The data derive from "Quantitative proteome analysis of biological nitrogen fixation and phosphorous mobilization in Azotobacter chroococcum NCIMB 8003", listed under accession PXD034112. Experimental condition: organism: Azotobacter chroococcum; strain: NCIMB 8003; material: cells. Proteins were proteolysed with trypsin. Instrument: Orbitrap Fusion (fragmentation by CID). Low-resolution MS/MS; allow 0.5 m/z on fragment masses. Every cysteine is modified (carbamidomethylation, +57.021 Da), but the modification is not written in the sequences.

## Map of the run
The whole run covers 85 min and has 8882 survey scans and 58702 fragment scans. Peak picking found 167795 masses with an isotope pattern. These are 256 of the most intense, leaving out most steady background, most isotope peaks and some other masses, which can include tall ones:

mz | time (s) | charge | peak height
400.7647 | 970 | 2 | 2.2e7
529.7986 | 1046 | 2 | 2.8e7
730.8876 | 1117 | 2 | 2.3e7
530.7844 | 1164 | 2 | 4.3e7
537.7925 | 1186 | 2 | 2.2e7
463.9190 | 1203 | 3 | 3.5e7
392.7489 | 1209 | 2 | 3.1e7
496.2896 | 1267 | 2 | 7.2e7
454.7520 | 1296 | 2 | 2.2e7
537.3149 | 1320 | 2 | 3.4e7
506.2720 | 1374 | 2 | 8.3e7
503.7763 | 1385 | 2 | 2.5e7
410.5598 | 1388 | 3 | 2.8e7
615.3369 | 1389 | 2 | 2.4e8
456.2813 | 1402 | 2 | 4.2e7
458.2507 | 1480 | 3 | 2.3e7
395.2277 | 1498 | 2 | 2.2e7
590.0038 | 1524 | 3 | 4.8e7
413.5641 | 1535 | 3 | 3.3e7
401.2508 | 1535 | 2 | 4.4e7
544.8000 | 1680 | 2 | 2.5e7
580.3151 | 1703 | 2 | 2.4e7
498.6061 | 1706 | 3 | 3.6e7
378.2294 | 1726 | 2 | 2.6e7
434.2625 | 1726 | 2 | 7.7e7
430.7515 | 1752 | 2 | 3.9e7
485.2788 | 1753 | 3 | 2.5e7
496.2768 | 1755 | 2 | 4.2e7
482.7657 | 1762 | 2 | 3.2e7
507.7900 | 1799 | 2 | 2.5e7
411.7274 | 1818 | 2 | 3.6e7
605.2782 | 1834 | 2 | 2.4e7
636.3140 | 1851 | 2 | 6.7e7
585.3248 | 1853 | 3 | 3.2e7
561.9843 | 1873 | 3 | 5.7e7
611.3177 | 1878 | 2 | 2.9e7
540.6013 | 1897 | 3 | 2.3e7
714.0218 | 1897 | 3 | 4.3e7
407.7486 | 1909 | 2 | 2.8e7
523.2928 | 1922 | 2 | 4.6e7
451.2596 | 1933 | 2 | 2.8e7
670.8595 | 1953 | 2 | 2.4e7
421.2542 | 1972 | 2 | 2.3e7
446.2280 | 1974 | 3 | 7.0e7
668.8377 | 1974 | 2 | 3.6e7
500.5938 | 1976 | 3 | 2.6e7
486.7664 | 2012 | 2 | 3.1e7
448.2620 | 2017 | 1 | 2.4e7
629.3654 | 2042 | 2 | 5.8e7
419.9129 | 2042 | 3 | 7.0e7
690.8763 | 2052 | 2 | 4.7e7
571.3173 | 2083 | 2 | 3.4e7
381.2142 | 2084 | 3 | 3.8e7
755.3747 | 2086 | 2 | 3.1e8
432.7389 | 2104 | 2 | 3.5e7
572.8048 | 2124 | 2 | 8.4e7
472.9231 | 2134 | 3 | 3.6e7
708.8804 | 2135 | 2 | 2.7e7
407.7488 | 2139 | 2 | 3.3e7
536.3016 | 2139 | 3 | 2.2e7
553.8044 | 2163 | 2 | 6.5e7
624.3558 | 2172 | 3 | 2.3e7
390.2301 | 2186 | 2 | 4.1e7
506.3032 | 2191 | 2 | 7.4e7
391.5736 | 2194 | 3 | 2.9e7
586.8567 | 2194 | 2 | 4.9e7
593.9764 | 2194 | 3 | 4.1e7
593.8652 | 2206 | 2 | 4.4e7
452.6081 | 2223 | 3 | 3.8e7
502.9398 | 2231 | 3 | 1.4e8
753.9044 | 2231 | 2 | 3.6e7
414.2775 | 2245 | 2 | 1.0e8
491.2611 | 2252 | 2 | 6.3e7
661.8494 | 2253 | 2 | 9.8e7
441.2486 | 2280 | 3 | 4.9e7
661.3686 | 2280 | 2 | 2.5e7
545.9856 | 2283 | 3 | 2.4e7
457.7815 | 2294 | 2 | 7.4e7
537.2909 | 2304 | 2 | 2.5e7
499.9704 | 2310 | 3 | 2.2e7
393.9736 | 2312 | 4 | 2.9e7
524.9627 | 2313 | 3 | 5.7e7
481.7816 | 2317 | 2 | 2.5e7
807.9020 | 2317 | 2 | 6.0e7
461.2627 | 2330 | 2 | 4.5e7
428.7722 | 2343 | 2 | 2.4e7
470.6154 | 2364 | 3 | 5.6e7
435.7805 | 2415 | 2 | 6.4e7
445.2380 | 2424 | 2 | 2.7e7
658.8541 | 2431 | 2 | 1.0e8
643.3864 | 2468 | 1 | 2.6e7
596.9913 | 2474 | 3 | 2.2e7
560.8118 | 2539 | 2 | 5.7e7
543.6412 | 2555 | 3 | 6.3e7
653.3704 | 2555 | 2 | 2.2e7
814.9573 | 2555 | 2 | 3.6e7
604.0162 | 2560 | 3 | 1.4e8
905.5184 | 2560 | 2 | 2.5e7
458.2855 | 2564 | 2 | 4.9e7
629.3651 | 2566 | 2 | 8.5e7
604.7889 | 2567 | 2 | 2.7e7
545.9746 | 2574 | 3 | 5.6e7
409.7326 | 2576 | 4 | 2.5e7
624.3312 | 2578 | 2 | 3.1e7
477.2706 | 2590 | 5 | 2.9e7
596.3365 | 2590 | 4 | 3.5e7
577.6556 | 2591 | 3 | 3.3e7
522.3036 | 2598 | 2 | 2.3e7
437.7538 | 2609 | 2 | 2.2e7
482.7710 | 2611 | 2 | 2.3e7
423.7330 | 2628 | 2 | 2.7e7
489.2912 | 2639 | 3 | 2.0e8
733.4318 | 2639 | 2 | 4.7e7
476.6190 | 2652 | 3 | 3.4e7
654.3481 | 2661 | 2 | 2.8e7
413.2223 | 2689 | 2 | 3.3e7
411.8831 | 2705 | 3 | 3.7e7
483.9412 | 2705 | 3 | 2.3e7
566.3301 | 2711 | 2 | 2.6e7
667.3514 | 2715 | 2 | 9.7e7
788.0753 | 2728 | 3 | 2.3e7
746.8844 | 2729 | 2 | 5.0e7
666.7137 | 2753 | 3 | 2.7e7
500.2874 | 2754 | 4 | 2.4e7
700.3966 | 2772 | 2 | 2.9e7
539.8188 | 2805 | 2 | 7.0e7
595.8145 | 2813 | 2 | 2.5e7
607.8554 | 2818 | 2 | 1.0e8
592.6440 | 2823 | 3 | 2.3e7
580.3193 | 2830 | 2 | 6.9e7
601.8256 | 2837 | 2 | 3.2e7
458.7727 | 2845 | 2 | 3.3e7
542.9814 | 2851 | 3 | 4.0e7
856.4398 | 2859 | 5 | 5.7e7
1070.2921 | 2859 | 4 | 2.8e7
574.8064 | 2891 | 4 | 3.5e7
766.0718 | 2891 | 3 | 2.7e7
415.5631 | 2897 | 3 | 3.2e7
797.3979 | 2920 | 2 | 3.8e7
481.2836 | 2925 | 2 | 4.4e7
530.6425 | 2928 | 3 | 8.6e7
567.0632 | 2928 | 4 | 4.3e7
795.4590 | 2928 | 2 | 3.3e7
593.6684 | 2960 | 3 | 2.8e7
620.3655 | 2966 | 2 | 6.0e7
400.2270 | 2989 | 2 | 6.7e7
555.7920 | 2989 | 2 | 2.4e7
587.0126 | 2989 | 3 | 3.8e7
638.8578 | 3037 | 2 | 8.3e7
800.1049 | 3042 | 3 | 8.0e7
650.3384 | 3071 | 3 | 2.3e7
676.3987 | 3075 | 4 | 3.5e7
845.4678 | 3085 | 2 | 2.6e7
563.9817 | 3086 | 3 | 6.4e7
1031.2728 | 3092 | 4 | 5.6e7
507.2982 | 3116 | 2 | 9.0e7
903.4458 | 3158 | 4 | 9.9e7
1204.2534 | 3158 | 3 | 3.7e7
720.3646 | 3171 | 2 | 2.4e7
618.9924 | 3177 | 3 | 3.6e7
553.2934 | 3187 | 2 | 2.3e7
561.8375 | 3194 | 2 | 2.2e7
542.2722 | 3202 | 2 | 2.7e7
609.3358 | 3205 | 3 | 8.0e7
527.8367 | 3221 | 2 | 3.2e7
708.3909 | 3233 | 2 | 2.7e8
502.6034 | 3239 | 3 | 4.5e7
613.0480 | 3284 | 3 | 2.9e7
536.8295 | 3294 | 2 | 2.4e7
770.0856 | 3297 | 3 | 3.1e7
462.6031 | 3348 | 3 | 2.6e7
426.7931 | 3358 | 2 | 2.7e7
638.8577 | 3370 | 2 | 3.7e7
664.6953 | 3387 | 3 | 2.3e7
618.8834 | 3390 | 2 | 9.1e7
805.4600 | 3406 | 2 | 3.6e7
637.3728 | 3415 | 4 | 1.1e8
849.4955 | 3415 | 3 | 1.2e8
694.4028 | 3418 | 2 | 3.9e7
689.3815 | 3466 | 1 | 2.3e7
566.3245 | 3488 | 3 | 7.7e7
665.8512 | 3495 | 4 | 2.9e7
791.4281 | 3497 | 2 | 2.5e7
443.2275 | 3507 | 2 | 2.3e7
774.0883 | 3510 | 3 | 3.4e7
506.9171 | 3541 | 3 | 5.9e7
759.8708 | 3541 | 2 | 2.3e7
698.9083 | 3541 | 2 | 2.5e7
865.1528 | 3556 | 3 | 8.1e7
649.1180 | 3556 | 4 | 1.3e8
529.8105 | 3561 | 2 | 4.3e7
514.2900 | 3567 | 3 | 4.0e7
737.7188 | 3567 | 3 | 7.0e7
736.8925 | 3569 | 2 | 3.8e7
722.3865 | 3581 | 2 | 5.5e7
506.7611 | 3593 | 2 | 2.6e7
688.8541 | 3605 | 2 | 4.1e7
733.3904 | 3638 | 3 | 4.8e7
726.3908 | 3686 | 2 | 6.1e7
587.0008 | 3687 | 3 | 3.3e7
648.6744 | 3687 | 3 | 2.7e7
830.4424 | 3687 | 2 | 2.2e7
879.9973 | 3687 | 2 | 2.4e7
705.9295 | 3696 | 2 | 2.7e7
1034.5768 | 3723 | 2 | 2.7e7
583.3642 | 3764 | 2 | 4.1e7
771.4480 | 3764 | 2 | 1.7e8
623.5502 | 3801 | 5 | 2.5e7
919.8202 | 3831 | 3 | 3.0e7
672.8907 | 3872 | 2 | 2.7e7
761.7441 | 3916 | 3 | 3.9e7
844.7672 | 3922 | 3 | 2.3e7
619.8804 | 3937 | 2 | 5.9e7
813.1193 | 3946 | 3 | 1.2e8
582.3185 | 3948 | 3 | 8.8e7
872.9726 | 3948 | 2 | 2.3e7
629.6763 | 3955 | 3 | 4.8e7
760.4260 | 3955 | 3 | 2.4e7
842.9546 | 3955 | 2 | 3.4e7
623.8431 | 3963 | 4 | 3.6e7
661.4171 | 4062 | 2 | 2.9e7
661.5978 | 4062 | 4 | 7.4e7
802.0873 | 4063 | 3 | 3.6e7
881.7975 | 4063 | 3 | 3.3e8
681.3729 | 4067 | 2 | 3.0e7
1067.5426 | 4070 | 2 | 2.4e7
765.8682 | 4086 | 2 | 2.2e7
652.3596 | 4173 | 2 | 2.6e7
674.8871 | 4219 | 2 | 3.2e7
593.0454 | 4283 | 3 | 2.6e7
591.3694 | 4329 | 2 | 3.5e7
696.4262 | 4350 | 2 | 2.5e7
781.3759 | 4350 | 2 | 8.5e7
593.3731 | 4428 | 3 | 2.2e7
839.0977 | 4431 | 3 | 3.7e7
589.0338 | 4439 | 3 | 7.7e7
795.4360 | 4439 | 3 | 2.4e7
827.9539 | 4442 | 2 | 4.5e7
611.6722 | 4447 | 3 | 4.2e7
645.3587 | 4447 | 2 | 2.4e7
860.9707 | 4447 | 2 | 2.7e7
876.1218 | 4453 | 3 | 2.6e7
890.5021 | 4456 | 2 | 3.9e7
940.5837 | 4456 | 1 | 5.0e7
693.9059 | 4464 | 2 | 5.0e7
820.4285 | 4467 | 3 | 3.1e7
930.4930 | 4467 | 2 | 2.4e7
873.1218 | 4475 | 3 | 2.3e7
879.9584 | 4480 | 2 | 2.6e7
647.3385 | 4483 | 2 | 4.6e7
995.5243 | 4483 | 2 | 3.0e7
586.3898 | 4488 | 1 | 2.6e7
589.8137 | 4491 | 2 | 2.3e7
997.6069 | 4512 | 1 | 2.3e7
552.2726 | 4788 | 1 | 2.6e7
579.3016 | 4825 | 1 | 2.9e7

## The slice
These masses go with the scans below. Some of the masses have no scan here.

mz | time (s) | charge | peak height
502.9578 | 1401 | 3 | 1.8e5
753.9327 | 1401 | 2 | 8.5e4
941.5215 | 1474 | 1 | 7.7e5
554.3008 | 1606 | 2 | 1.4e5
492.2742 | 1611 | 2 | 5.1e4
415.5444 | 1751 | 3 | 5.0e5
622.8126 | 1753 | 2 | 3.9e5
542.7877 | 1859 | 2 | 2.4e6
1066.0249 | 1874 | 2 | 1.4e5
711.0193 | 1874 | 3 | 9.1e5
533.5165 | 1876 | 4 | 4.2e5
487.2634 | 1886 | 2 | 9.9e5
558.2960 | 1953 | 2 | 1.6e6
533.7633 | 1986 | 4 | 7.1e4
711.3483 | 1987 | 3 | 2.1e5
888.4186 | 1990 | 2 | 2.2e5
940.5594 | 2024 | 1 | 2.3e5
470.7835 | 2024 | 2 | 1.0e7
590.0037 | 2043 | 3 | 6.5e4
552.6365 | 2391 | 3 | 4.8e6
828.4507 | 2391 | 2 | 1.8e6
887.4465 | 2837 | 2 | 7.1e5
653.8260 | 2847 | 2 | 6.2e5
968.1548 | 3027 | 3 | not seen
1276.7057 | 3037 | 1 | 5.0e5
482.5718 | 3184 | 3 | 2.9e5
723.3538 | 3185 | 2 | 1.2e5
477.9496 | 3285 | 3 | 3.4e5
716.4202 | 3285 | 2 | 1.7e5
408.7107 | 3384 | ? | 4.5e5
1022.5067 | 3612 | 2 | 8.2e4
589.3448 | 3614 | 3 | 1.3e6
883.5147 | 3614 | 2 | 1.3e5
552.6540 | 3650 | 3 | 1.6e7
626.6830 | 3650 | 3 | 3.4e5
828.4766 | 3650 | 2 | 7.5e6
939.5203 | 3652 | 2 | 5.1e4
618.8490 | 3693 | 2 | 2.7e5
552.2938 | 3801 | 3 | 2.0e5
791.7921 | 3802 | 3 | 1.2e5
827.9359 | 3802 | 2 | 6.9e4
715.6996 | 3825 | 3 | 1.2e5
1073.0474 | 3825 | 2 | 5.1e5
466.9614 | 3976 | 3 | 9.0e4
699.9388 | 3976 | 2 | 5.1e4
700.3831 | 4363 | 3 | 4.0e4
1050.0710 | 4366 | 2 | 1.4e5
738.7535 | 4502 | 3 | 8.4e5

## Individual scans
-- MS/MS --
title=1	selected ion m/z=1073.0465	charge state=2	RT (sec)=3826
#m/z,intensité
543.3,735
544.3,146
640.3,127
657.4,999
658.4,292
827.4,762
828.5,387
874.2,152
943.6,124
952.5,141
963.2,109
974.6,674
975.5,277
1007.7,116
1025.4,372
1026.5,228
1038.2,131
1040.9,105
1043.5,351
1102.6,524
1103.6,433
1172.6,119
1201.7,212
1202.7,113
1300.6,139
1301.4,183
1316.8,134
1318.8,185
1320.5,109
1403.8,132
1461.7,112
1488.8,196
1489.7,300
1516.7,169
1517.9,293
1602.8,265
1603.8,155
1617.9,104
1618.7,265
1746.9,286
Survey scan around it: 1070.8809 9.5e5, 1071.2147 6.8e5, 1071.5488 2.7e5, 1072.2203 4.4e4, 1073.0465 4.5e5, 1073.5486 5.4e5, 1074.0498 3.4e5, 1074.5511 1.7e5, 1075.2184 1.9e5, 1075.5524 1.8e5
Annotated peaks:
543.3  y5
657.4  y6
827.4  y8
974.6  y9
1102.6  y10
1201.7  y11
1516.7  y15
1617.9  y16
1746.9  y17
874.2  y17++
1043.5  b11
1318.8  b13
1488.8  b15
1602.8  b16
640.3  y6-NH3
1025.4  b11-H2O
1300.6  b13-H2O
544.3  y5 iso1
828.5  y8 iso1
975.5  y9 iso1
1026.5  b11-H2O iso1
1103.6  y10 iso1
1202.7  y11 iso1
1603.8  b16 iso1
Putative IDs:
1) EIGVETGGSNVQFGINPVDGR	99%

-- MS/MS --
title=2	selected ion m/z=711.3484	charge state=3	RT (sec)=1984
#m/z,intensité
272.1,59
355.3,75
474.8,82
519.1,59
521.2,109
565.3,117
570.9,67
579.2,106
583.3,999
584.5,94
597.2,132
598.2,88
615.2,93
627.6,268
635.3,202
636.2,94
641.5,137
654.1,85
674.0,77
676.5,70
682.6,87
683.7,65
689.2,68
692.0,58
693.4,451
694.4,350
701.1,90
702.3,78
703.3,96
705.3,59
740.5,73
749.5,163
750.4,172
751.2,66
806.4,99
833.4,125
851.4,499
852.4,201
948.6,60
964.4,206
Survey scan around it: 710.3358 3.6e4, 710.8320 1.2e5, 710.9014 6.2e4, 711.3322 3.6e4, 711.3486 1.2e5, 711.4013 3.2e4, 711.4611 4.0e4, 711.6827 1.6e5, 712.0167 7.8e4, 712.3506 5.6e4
Annotated peaks:
521.2  y5
635.3  y6
750.4  y7
851.4  y8
964.4  y9
519.1  b5
705.3  b7
833.4  b8
948.6  b9
474.8  b9++
692.0  b13++
749.5  b14++
806.4  b15++
740.5  b14-H2O++
641.5  b12++ or y12-H2O++
636.2  y6 iso1
751.2  y7 iso1
852.4  y8 iso1
Putative IDs:
1) SGAFRADKDGYITN[Deamidated]NTGTSR	85%
2) SGAFRADKDGYITNN[Deamidated]TGTSR	5%
Too few site-determining ions to place the modification firmly.

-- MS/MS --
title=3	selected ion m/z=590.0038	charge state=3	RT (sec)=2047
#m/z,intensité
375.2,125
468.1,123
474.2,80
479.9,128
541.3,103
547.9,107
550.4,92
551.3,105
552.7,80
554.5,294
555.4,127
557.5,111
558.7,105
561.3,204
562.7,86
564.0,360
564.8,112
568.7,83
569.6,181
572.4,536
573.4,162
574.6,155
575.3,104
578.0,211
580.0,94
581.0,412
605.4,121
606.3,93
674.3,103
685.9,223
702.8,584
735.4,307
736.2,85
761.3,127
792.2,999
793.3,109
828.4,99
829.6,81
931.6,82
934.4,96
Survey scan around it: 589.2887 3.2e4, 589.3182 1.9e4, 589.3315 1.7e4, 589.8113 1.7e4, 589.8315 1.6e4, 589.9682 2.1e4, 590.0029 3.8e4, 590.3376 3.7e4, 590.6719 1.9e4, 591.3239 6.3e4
Annotated peaks:
375.2  y3
561.3  y5
674.3  y6
564.0  y11++
685.9  y13++
735.4  y14++
792.2  y15++
547.9  b11++
Putative IDs:
1) GKLVSRPAGEVLGEAER	99%

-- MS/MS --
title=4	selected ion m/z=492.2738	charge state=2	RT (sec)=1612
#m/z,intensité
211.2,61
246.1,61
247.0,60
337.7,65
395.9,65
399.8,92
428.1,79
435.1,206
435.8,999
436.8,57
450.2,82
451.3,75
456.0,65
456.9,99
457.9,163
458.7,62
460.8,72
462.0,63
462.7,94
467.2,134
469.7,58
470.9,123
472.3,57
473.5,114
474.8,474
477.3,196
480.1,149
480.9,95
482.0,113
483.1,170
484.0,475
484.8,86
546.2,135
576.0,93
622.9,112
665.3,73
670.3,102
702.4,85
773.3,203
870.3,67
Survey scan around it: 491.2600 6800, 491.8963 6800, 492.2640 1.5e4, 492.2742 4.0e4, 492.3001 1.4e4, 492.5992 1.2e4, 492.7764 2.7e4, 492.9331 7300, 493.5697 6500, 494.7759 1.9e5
Annotated peaks:
474.8  y4
546.2  y5
702.4  y7
773.3  y8
870.3  y9
435.8  y9++
211.2  b2
483.1  precursor-H2O++
Putative IDs:
1) IPAGVANGER	99%

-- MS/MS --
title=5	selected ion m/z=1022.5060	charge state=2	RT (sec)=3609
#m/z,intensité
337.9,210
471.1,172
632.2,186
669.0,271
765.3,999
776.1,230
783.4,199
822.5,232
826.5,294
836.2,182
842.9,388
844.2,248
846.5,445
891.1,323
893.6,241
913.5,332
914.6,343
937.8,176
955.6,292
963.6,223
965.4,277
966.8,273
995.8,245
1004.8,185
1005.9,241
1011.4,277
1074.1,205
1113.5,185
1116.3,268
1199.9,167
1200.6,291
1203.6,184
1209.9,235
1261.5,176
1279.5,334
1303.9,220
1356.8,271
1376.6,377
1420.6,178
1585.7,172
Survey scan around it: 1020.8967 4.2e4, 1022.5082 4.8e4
Annotated peaks:
337.9  y2
765.3  y7
836.2  y8
893.6  y9
1113.5  y11
1200.6  y12
1356.8  y14
1585.7  y17
842.9  y18++
844.2  b9
1279.5  b14
1376.6  b15
826.5  b9-H2O
913.5  b10-H2O
1261.5  b14-H2O
Putative IDs:
1) VFIVGGDGVSYGGAPEGGSYR	99%

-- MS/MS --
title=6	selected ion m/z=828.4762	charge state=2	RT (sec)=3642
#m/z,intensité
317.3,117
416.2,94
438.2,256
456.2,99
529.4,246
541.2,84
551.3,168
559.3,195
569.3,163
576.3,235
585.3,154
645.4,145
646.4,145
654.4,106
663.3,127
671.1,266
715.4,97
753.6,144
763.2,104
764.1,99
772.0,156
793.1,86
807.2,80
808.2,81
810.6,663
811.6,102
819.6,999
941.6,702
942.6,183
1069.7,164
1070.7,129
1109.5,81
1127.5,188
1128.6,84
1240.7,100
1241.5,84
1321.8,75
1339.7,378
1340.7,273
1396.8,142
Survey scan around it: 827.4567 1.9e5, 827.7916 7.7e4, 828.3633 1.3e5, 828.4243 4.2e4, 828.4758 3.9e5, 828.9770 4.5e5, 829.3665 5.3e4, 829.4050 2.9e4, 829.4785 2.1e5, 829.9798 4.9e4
Annotated peaks:
317.3  y3
416.2  y4
529.4  y5
941.6  y9
1069.7  y10
671.1  y13++
715.4  b7
1127.5  b11
1240.7  b12
1339.7  b13
1396.8  b14
763.2  b15++
456.2  b5-H2O
569.3  b6-H2O
1109.5  b11-H2O
1321.8  b13-H2O
559.3  a6
819.6  precursor-H2O++
942.6  y9 iso1
1070.7  y10 iso1
1128.6  b11 iso1
1241.5  b12 iso1
1340.7  b13 iso1
Putative IDs:
1) EGEGTLKPSLDLVGKI	99%

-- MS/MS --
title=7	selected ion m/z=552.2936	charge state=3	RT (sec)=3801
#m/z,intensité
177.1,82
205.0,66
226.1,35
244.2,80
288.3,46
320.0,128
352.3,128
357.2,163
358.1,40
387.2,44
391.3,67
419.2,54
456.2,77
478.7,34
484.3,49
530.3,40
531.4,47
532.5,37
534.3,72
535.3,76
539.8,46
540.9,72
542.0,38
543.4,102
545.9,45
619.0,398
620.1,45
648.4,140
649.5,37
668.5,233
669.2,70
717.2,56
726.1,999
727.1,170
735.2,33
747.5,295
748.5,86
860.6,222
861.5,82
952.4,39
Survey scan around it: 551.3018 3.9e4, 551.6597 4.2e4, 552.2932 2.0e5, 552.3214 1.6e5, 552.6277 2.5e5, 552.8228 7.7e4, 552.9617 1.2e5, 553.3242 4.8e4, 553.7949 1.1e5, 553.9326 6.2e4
Annotated peaks:
352.3  y6++
619.0  y10++
668.5  y11++
726.1  y12++
205.0  b2
320.0  b3
419.2  b4
952.4  b8
357.2  y3-H2O
530.3  b5-H2O
177.1  a2
648.4  a6
Putative IDs:
1) GFDVEQYLSLKEAR	90%

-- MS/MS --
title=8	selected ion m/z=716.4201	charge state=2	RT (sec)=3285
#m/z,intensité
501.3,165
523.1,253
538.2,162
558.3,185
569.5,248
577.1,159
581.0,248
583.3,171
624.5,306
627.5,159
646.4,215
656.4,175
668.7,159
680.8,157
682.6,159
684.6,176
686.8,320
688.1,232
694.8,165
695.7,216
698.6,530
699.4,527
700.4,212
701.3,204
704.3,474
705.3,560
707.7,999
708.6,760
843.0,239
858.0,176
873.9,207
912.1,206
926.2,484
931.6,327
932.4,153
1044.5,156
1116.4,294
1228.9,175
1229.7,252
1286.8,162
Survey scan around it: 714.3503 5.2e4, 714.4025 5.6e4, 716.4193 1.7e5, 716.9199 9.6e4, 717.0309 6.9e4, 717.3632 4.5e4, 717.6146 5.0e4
Annotated peaks:
501.3  y5
705.3  b5
931.6  b7
1044.5  b8
558.3  b9++
688.1  b5-NH3
707.7  precursor-H2O++
932.4  b7 iso1
Putative IDs:
1) QRYCPLLIAIGK	90%

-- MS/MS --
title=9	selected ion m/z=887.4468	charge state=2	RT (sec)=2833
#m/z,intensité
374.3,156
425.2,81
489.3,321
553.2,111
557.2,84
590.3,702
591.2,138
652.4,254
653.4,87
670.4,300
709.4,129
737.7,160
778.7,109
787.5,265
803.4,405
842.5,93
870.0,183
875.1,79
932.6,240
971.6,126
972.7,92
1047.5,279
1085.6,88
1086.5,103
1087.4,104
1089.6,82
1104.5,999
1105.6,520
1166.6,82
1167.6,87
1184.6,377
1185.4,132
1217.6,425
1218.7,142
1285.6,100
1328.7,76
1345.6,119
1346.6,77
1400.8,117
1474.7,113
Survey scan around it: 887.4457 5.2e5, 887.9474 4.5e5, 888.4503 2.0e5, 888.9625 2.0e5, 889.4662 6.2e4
Annotated peaks:
374.3  y3
489.3  y4
590.3  y5
803.4  y7
932.6  y8
1047.5  y9
1104.5  y10
1217.6  y11
1345.6  y12
1474.7  y13
787.5  y14++
557.2  b5
670.4  b6
842.5  b8
971.6  b9
1085.6  b10
1184.6  b11
1285.6  b12
1400.8  b13
1086.5  y10-H2O
1328.7  y12-NH3
652.4  b6-H2O
709.4  b7-H2O
1166.6  b11-H2O
1167.6  b11-NH3
591.2  y5 iso1
972.7  b9 iso1
1105.6  y10 iso1
1185.4  b11 iso1
1218.7  y11 iso1
1346.6  y12 iso1
Putative IDs:
1) TVVEQLGDENVTDAQR	99%

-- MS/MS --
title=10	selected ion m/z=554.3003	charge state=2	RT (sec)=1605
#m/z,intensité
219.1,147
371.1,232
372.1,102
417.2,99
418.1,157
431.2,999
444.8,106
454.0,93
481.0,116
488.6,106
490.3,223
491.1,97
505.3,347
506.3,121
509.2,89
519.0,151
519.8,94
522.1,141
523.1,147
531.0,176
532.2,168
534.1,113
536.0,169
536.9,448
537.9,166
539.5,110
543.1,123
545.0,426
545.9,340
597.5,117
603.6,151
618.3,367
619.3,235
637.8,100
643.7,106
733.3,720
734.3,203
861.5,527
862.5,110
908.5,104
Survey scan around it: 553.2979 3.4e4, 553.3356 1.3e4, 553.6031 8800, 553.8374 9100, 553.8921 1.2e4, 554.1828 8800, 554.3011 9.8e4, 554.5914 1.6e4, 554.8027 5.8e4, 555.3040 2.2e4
Annotated peaks:
418.1  y4
505.3  y5
618.3  y6
733.3  y7
861.5  y8
431.2  y8++
481.0  y9++
490.3  b4
219.1  a2
545.0  precursor-H2O++
491.1  b4 iso1
506.3  y5 iso1
734.3  y7 iso1
862.5  y8 iso1
Putative IDs:
1) FVKDLSGGER	99%

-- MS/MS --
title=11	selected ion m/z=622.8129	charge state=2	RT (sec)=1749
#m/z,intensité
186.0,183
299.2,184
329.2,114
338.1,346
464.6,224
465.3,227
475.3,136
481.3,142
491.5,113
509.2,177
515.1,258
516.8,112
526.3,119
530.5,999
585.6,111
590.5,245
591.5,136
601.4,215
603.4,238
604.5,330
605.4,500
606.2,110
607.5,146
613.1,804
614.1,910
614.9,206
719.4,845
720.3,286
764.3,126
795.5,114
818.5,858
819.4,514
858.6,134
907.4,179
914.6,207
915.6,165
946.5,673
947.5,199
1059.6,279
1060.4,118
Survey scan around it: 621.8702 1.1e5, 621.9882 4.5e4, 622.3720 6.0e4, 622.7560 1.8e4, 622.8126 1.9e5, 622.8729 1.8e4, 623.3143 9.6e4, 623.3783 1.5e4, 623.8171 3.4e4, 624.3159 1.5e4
Annotated peaks:
338.1  y2
475.3  y3
604.5  y4
719.4  y5
818.5  y6
946.5  y7
1059.6  y8
530.5  y8++
186.0  b2
299.2  b3
526.3  b5
907.4  b8
614.1  precursor-H2O++
720.3  y5 iso1
819.4  y6 iso1
947.5  y7 iso1
1060.4  y8 iso1
Putative IDs:
1) GQIQVDEHYR	99%

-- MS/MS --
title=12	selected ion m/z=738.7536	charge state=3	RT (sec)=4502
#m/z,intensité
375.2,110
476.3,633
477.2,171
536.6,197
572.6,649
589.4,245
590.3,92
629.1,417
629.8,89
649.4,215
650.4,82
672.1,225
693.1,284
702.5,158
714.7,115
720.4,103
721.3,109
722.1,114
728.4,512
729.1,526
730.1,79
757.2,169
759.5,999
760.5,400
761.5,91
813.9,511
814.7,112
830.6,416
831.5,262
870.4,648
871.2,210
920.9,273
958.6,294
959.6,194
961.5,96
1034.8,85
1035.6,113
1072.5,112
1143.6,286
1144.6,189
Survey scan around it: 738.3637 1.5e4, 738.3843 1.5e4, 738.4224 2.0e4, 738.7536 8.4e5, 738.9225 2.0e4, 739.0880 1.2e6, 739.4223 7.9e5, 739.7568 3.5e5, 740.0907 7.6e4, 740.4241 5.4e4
Annotated peaks:
375.2  y3
476.3  y4
589.4  y5
702.5  y6
759.5  y7
830.6  y8
958.6  y9
649.4  b6
1072.5  b9
1143.6  b10
572.6  b10++
629.1  b11++
693.1  b12++
757.2  b14++
813.9  b15++
870.4  b16++
920.9  b17++
1034.8  b19++
728.4  b13++ or b7-H2O
477.2  y4 iso1
590.3  y5 iso1
650.4  b6 iso1
760.5  y7 iso1
831.5  y8 iso1
959.6  y9 iso1
1144.6  b10 iso1
Putative IDs:
1) DLVHAIPYYAIQAGLLTVEK	99%

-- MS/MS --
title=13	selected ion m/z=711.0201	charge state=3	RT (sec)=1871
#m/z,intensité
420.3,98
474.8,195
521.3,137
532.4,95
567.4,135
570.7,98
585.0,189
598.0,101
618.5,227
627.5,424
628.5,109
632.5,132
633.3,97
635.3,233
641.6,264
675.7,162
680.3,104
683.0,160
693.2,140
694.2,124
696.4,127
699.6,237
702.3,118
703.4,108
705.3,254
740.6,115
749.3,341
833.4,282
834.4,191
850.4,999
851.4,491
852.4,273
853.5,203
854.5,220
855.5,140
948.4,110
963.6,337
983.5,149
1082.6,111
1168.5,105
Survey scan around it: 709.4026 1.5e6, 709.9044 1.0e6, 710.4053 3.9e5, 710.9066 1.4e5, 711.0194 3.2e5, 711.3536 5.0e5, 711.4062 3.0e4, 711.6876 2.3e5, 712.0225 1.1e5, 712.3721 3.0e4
Relative to scan 2, this peptide measures about 0.98 Da lighter. Recurring here: scan 2's b7, b8, b9, b9++, y5 and y6.
Annotated peaks:
420.3  y4
521.3  y5
635.3  y6
749.3  y7
850.4  y8
963.6  y9
705.3  b7
833.4  b8
948.4  b9
474.8  b9++
1168.5  b11
585.0  b11++
632.5  b12-H2O++
683.0  b13-H2O++
834.4  b8 iso1
851.4  y8 iso1
Putative IDs:
1) SGAFRADKDGYITNNTGTSR	90%

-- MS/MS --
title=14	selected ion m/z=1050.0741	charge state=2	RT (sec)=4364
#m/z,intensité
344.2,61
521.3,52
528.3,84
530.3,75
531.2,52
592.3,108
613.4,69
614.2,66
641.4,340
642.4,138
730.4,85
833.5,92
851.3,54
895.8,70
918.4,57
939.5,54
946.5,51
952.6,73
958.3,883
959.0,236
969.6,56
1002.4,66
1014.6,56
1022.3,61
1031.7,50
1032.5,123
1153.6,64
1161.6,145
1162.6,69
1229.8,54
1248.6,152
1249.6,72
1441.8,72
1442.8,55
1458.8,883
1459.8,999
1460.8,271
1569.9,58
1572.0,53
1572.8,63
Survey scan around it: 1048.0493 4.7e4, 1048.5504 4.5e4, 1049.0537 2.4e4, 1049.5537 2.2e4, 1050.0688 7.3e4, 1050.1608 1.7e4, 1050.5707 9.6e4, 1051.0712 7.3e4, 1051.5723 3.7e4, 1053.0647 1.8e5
Annotated peaks:
521.3  y5
592.3  y6
946.5  y9
1161.6  y11
1248.6  y12
1458.8  y14
1572.0  y15
958.3  y18++
528.3  b5
641.4  b6
851.3  b8
1153.6  b11
1441.8  y14-NH3
613.4  a6
833.5  y8 or b8-H2O
642.4  b6 iso1
1162.6  y11 iso1
1442.8  y14-NH3 iso1
1459.8  y14 iso1
1572.8  y15 iso1
Putative IDs:
1) LAPDMLPLSSQIQIASDTAK	90%

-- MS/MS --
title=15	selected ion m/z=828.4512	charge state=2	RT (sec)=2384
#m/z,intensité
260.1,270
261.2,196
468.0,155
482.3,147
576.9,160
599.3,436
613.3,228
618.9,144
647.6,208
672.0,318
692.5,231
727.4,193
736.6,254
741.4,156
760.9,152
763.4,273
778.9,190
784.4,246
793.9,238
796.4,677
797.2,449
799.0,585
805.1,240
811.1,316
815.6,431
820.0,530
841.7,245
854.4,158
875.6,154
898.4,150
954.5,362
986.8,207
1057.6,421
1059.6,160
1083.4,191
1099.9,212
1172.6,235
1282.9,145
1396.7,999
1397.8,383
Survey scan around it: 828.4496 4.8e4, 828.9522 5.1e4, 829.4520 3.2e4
Annotated peaks:
260.1  y2
1057.6  y10
1172.6  y11
672.0  y13++
736.6  y14++
599.3  b6
741.4  b8
954.5  b10
1396.7  b14
613.3  y5-H2O
898.4  y8-NH3
727.4  y14-H2O++
1397.8  b14 iso1
Putative IDs:
1) IAEGLDAAGRAQQDLK	99%

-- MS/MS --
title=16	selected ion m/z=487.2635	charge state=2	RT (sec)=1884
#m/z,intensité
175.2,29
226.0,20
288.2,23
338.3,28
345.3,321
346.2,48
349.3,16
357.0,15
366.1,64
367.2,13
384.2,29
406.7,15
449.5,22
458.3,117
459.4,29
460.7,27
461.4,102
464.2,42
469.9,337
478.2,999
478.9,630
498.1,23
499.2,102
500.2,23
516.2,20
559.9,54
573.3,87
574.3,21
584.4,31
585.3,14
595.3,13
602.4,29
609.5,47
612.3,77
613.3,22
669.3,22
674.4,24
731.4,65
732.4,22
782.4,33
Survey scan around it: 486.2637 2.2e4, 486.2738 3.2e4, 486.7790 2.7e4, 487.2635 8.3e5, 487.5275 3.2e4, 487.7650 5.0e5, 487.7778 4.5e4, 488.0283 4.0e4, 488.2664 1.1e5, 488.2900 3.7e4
Annotated peaks:
175.2  y1
288.2  y2
345.3  y3
458.3  y4
573.3  y5
674.4  y6
731.4  y7
516.2  b5
384.2  b4-NH3
498.1  b5-H2O
499.2  b5-NH3
612.3  b6-NH3
669.3  b7-NH3
782.4  b8-NH3
478.2  precursor-H2O++
459.4  y4 iso1
500.2  b5-NH3 iso1
574.3  y5 iso1
613.3  b6-NH3 iso1
732.4  y7 iso1
Putative IDs:
1) QNGTDIGIR	99%

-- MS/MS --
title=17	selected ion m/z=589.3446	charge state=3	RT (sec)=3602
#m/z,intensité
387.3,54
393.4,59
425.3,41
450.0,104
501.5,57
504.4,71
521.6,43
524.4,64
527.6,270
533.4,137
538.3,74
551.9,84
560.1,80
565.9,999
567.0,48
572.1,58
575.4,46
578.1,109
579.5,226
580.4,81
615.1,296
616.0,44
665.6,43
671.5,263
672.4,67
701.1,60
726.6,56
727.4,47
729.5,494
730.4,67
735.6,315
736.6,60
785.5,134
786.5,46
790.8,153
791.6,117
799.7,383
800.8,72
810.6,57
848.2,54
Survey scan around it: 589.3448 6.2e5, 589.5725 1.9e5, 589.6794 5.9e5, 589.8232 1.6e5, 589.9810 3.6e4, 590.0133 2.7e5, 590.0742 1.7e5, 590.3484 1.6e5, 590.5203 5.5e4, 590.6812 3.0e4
Annotated peaks:
504.4  y4
501.5  y8++
579.5  y10++
615.1  y11++
735.6  y13++
799.7  y14++
533.4  y14+++
565.9  y15+++
425.3  b4
538.3  b5
575.4  b11++
810.6  b15++
671.5  y12++ or b13-H2O++
Putative IDs:
1) APQQLAGVLDRLPPYK	99%

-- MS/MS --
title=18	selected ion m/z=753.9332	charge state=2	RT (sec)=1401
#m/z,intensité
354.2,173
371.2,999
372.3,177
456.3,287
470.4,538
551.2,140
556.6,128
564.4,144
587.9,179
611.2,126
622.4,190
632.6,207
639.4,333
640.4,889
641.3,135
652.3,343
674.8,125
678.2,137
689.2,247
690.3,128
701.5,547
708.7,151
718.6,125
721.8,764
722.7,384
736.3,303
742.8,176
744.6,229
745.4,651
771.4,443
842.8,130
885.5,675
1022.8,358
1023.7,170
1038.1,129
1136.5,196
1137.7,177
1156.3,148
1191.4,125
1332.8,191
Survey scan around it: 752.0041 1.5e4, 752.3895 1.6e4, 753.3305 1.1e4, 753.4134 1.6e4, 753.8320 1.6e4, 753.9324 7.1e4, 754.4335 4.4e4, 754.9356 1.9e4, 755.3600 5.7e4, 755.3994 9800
Annotated peaks:
371.2  y3
470.4  y4
771.4  y7
885.5  y8
640.4  y12++
622.4  b6
736.3  b7
1136.5  b11
1332.8  b13
354.2  y3-NH3
745.4  precursor-H2O++
372.3  y3 iso1
1137.7  b11 iso1
Putative IDs:
1) VKGAEHNTTVVPVR	99%

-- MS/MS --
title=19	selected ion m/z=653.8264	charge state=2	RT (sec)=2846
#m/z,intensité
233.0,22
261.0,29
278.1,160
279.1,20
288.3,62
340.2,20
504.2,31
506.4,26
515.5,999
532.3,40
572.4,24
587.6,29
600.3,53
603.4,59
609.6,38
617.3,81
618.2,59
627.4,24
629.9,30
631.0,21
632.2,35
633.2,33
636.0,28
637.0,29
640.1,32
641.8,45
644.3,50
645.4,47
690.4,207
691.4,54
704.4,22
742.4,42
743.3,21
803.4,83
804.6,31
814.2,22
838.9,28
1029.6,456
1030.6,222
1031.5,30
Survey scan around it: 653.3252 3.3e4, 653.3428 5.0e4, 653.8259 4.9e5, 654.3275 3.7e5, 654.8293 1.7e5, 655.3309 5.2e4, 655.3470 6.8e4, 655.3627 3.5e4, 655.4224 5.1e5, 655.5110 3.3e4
Annotated peaks:
288.3  y2
532.3  y4
603.4  y5
690.4  y6
803.4  y7
1029.6  y9
515.5  y9++
572.4  y10++
278.1  b2
504.2  b4
617.3  b5
704.4  b6
261.0  b2-NH3
600.3  b5-NH3
691.4  y6 iso1
804.6  y7 iso1
1030.6  y9 iso1
Putative IDs:
1) YNPEISAEDLR	99%

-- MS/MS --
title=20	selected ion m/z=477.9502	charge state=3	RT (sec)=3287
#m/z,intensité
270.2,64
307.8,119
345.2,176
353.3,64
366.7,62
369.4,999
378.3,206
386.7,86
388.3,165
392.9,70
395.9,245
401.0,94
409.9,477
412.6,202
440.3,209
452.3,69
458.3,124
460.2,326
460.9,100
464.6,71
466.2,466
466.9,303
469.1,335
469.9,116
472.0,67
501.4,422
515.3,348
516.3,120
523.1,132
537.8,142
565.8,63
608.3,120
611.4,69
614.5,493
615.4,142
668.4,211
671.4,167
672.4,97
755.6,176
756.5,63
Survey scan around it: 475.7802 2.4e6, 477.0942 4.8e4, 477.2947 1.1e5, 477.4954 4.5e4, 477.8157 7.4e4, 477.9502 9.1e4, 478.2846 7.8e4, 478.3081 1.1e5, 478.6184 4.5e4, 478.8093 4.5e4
Annotated peaks:
388.3  y4
501.4  y5
614.5  y6
307.8  y6++
608.3  b4
353.3  b5++
409.9  b6++
466.2  b7++
523.1  b8++
472.0  precursor-H2O+++
615.4  y6 iso1
Putative IDs:
1) QRYCPLLIAIGK	90%

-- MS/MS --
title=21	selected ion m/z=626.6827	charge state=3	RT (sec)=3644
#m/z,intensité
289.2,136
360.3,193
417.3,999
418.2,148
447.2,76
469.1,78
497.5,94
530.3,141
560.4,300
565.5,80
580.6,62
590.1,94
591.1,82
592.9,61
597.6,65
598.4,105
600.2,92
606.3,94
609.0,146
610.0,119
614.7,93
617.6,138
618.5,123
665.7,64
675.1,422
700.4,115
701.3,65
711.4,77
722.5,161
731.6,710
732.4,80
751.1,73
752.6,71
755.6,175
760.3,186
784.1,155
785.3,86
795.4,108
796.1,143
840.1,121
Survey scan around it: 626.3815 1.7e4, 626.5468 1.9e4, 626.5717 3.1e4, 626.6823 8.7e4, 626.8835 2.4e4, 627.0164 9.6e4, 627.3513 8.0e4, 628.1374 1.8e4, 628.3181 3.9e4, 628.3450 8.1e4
Annotated peaks:
289.2  y3
360.3  y4
417.3  y5
530.3  y6
700.4  y8
560.4  y17+++
590.1  b11++
675.1  b13++
731.6  b14++
760.3  b15++
795.4  b16++
722.5  b14-H2O++
751.1  b15-H2O++
418.2  y5 iso1
701.3  y8 iso1
Putative IDs:
1) LSPETAHELSIGLLGAGGR	90%

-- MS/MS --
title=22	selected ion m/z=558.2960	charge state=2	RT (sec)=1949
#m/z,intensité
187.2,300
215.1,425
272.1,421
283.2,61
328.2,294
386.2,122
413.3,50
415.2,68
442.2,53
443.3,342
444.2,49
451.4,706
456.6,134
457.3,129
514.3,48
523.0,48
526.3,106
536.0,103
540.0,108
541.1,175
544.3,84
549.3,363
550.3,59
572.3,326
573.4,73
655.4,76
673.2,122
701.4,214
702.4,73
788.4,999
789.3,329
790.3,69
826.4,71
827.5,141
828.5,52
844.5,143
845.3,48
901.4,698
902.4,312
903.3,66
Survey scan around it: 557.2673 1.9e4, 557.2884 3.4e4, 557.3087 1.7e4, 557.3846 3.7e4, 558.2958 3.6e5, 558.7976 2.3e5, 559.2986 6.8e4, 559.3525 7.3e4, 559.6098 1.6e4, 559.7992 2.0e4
Annotated peaks:
272.1  y2
386.2  y3
443.3  y4
572.3  y5
701.4  y6
788.4  y7
901.4  y8
451.4  y8++
215.1  b2
328.2  b3
415.2  b4
544.3  b5
673.2  b6
844.5  b8
442.2  y8-H2O++
526.3  b5-H2O
655.4  b6-H2O
826.4  b8-H2O
827.5  b8-NH3
187.2  a2
549.3  precursor-H2O++
444.2  y4 iso1
573.4  y5 iso1
789.3  y7 iso1
828.5  b8-NH3 iso1
845.3  b8 iso1
902.4  y8 iso1
Putative IDs:
1) TLISEEGNPR	99%

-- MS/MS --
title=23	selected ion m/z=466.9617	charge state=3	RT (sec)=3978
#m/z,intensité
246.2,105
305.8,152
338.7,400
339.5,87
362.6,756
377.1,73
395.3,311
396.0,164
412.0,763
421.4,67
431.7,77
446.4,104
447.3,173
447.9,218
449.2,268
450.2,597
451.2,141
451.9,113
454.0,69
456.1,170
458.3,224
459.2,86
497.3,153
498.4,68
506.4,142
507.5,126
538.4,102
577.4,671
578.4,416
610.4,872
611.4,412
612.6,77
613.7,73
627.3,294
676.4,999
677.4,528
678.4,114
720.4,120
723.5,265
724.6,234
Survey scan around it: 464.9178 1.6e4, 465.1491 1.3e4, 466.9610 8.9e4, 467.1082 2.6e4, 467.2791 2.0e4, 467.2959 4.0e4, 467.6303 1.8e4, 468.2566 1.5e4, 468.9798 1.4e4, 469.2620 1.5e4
Annotated peaks:
246.2  y2
377.1  y3
577.4  y5
676.4  y6
338.7  y6++
395.3  y7++
497.3  b5
610.4  b6
305.8  b6++
723.5  b7
362.6  b7++
412.0  b8++
447.3  b9++
498.4  b5 iso1
611.4  b6 iso1
677.4  y6 iso1
Putative IDs:
1) RVALGLIVAEMVK	99%

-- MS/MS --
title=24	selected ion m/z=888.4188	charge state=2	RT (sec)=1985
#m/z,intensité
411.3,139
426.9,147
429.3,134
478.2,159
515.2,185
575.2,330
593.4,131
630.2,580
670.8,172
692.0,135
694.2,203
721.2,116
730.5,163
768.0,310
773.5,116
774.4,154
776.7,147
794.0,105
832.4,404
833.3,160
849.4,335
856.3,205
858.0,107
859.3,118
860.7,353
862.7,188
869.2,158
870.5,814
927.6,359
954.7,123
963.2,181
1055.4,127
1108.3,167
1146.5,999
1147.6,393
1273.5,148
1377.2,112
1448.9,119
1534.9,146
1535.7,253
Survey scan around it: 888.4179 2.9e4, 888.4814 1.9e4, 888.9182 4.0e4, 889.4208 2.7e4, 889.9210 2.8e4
Annotated peaks:
478.2  y4
593.4  y5
721.2  y6
849.4  y7
1146.5  y10
1534.9  y14
768.0  y14++
515.2  b5
630.2  b6
927.6  b9
1055.4  b10
575.2  y5-H2O
1147.6  y10 iso1
Putative IDs:
1) IQSADDPSIQQDSESR	90%

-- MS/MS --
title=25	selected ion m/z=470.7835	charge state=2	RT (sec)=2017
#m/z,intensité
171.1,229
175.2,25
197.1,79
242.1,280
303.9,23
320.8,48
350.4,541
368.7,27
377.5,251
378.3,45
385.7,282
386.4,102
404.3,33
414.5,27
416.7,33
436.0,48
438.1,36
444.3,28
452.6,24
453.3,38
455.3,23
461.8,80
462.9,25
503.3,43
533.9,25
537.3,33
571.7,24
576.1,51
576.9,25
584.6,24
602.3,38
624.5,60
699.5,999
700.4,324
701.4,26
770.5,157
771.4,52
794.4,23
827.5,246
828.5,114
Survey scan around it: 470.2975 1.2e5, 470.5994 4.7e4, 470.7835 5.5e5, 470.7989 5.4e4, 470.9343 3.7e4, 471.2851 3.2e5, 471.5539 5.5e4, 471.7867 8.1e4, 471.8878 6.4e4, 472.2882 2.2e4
Annotated peaks:
404.3  y4
503.3  y5
602.3  y6
699.5  y7
350.4  y7++
770.5  y8
385.7  y8++
827.5  y9
171.1  b2
242.1  b3
537.3  b6
794.4  b9
461.8  precursor-H2O++
700.4  y7 iso1
771.4  y8 iso1
828.5  y9 iso1
Putative IDs:
1) IGAPVVEGAK	99%

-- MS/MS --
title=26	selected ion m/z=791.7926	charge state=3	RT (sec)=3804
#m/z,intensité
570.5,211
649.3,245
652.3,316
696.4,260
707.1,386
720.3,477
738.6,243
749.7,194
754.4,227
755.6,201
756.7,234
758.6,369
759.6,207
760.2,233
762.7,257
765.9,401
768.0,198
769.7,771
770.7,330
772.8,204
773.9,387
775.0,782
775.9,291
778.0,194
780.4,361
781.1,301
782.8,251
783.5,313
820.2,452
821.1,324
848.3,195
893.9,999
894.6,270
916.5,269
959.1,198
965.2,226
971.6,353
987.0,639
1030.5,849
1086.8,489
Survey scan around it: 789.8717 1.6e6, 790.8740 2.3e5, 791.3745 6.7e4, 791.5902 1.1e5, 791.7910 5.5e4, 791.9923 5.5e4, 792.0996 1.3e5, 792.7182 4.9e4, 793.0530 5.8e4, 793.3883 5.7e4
Annotated peaks: none
Putative IDs: unidentified

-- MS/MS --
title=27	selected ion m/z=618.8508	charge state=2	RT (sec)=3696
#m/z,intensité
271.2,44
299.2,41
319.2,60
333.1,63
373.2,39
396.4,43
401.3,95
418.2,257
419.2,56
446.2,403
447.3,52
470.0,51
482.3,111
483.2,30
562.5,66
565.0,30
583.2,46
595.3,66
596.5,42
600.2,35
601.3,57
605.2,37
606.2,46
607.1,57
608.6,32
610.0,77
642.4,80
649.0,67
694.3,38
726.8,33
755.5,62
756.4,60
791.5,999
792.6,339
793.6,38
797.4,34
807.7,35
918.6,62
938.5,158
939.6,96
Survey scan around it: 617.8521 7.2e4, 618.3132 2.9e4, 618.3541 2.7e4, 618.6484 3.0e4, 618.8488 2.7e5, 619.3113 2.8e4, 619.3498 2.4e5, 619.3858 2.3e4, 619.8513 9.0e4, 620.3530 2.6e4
Annotated peaks:
319.2  y3
482.3  y4
595.3  y5
791.5  y7
938.5  y8
299.2  b4
446.2  b5
642.4  b7
755.5  b8
918.6  b9
271.2  a4
418.2  a5
610.0  precursor-H2O++
447.3  b5 iso1
483.2  y4 iso1
792.6  y7 iso1
939.6  y8 iso1
Putative IDs:
1) LGGAFPVLYSGR	99%

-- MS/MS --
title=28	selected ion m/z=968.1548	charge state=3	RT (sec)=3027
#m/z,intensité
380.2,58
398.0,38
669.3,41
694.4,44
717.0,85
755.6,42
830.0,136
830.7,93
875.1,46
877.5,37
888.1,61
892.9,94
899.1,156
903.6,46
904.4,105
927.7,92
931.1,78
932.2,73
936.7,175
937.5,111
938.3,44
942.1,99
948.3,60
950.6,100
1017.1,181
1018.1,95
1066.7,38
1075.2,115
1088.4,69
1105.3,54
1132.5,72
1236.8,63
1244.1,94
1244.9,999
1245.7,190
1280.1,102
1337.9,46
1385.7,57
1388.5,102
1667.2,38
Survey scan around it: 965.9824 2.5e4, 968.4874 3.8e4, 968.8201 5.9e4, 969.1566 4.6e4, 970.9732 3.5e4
Annotated peaks:
1385.7  y12
1017.1  y18++
717.0  y19+++
1244.1  y22++
830.0  y22+++
1280.1  y23++
755.6  b8
904.4  b26-H2O+++ or b26-NH3+++
Putative IDs:
1) SAADAPEIDGNVYVDSEQELKPGDKVR	90%

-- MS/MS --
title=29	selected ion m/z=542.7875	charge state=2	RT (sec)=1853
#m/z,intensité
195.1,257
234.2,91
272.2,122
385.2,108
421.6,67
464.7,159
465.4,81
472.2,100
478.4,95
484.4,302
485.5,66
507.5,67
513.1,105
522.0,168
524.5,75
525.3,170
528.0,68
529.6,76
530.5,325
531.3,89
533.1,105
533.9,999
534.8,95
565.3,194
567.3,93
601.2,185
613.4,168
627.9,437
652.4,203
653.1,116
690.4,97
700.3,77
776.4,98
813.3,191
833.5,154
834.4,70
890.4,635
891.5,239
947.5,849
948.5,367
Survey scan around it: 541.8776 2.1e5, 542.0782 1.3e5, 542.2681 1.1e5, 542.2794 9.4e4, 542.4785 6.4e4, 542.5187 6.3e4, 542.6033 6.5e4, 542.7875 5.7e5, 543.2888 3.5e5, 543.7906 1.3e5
Annotated peaks:
272.2  y2
385.2  y3
484.4  y4
613.4  y5
776.4  y6
833.5  y7
890.4  y8
947.5  y9
195.1  b2
472.2  b5
601.2  b6
700.3  b7
813.3  b8
465.4  y9-H2O++
234.2  b3-H2O
533.9  precursor-H2O++
485.5  y4 iso1
834.4  y7 iso1
891.5  y8 iso1
948.5  y9 iso1
Putative IDs:
1) HGGGYEVLPR	70%
2) HGGGYEVIPR	30%
I/L variants: identical fragment masses.

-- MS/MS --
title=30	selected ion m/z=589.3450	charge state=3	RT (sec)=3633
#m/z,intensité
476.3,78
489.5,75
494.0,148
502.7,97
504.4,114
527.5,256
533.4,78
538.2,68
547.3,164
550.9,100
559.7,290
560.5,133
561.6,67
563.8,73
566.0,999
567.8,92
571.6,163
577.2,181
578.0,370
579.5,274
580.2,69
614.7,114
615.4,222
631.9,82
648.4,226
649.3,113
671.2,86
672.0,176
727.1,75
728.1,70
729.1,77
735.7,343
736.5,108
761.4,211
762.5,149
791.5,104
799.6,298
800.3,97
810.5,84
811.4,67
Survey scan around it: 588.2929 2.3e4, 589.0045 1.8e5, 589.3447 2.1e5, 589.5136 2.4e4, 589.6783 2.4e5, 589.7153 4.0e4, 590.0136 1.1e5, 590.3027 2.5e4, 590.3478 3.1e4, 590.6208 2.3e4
Same precursor as scan 17. Recurring here: that scan's b5, b15++, y4, y10++, y13++, y14++ and y15+++.
Annotated peaks:
504.4  y4
550.9  y9++
579.5  y10++
735.7  y13++
799.6  y14++
566.0  y15+++
538.2  b5
631.9  b12++
729.1  b14++
810.5  b15++
648.4  b7-H2O
649.3  b7-H2O iso1
Putative IDs:
1) APQQLAGVLDRLPPYK	99%

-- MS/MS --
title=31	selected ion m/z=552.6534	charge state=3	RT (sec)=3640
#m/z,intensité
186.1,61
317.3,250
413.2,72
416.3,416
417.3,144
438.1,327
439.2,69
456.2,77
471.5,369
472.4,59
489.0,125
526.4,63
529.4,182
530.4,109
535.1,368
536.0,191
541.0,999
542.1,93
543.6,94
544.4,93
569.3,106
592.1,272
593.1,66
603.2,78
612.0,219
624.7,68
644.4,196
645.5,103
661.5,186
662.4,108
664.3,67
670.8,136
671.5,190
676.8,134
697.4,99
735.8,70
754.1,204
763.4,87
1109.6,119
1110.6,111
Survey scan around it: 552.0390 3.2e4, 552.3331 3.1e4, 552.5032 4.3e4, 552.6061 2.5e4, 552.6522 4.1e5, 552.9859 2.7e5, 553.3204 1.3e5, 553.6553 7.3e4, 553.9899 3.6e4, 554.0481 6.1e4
Same neutral mass as scan 6, at another charge and at about the same time. Recurring here: that scan's b15++, y3, y4 and y5.
Annotated peaks:
317.3  y3
416.3  y4
529.4  y5
644.4  y6
471.5  y9++
535.1  y10++
592.1  y11++
735.8  y14++
763.4  b15++
526.4  y10-H2O++
456.2  b5-H2O
569.3  b6-H2O
697.4  b7-H2O
1109.6  b11-H2O
612.0  b12-H2O++
661.5  b13-H2O++
754.1  b15-H2O++
670.8  b13++ or y13++
417.3  y4 iso1
645.5  y6 iso1
Putative IDs:
1) EGEGTLKPSLDLVGKI	99%

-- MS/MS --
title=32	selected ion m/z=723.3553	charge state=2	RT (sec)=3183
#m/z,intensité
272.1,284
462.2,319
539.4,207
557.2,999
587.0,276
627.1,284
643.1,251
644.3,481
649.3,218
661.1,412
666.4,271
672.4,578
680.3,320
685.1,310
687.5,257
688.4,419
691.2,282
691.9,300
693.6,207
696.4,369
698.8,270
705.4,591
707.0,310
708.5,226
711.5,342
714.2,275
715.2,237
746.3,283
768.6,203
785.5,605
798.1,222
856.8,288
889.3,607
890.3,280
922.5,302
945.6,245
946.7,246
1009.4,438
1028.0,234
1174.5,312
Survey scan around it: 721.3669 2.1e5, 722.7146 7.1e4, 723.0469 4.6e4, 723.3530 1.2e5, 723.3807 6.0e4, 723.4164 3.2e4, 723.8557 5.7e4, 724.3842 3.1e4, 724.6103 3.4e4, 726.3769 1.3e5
Annotated peaks:
272.1  y2
557.2  y4
672.4  y5
785.5  y6
922.5  y7
462.2  y7++
1009.4  y8
587.0  y9++
644.3  y10++
680.3  y11++
661.1  b6
889.3  b8
1174.5  b10
746.3  a7
714.2  precursor-H2O++
890.3  b8 iso1
Putative IDs:
1) SADYSHLDWVPR	99%

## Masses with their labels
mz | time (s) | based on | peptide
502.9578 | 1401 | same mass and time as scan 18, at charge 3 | VKGAEHNTTVVPVR
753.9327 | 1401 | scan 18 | VKGAEHNTTVVPVR
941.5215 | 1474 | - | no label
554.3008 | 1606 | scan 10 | FVKDLSGGER
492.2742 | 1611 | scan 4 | IPAGVANGER
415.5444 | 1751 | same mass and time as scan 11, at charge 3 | GQIQVDEHYR
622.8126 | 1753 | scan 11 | GQIQVDEHYR
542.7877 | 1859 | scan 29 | HGGGYEVLPR (I or L uncertain)
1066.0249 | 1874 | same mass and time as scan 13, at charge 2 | SGAFRADKDGYITNNTGTSR
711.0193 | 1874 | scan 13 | SGAFRADKDGYITNNTGTSR
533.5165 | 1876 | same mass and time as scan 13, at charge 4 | SGAFRADKDGYITNNTGTSR
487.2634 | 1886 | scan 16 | QNGTDIGIR
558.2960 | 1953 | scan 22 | TLISEEGNPR
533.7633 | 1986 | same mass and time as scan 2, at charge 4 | SGAFRADKDGYITN[Deamidated]NTGTSR (site uncertain)
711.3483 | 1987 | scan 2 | SGAFRADKDGYITN[Deamidated]NTGTSR (site uncertain)
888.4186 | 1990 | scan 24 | IQSADDPSIQQDSESR
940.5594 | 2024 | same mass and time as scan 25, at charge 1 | IGAPVVEGAK
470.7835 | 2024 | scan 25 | IGAPVVEGAK
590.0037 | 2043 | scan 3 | GKLVSRPAGEVLGEAER
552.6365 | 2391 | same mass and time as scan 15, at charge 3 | IAEGLDAAGRAQQDLK
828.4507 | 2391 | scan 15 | IAEGLDAAGRAQQDLK
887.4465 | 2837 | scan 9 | TVVEQLGDENVTDAQR
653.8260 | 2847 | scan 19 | YNPEISAEDLR
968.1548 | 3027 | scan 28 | SAADAPEIDGNVYVDSEQELKPGDKVR
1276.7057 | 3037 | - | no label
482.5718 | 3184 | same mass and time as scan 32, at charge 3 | SADYSHLDWVPR
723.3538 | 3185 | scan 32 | SADYSHLDWVPR
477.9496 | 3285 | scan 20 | QRYCPLLIAIGK
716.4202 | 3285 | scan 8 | QRYCPLLIAIGK
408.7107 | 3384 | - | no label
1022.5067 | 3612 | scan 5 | VFIVGGDGVSYGGAPEGGSYR
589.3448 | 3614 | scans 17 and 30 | APQQLAGVLDRLPPYK
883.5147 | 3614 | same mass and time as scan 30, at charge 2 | APQQLAGVLDRLPPYK
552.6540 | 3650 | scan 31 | EGEGTLKPSLDLVGKI
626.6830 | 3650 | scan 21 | LSPETAHELSIGLLGAGGR
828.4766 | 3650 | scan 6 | EGEGTLKPSLDLVGKI
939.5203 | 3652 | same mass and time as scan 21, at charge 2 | LSPETAHELSIGLLGAGGR
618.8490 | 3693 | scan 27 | LGGAFPVLYSGR
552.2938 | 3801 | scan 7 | GFDVEQYLSLKEAR
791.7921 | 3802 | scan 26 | no label
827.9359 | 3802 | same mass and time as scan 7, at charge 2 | GFDVEQYLSLKEAR
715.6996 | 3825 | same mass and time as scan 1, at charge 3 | EIGVETGGSNVQFGINPVDGR
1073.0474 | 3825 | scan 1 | EIGVETGGSNVQFGINPVDGR
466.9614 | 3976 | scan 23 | RVALGLIVAEMVK
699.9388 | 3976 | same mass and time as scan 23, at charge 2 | RVALGLIVAEMVK
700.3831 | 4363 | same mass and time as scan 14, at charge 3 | LAPDMLPLSSQIQIASDTAK
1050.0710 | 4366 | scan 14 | LAPDMLPLSSQIQIASDTAK
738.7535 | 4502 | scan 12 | DLVHAIPYYAIQAGLLTVEK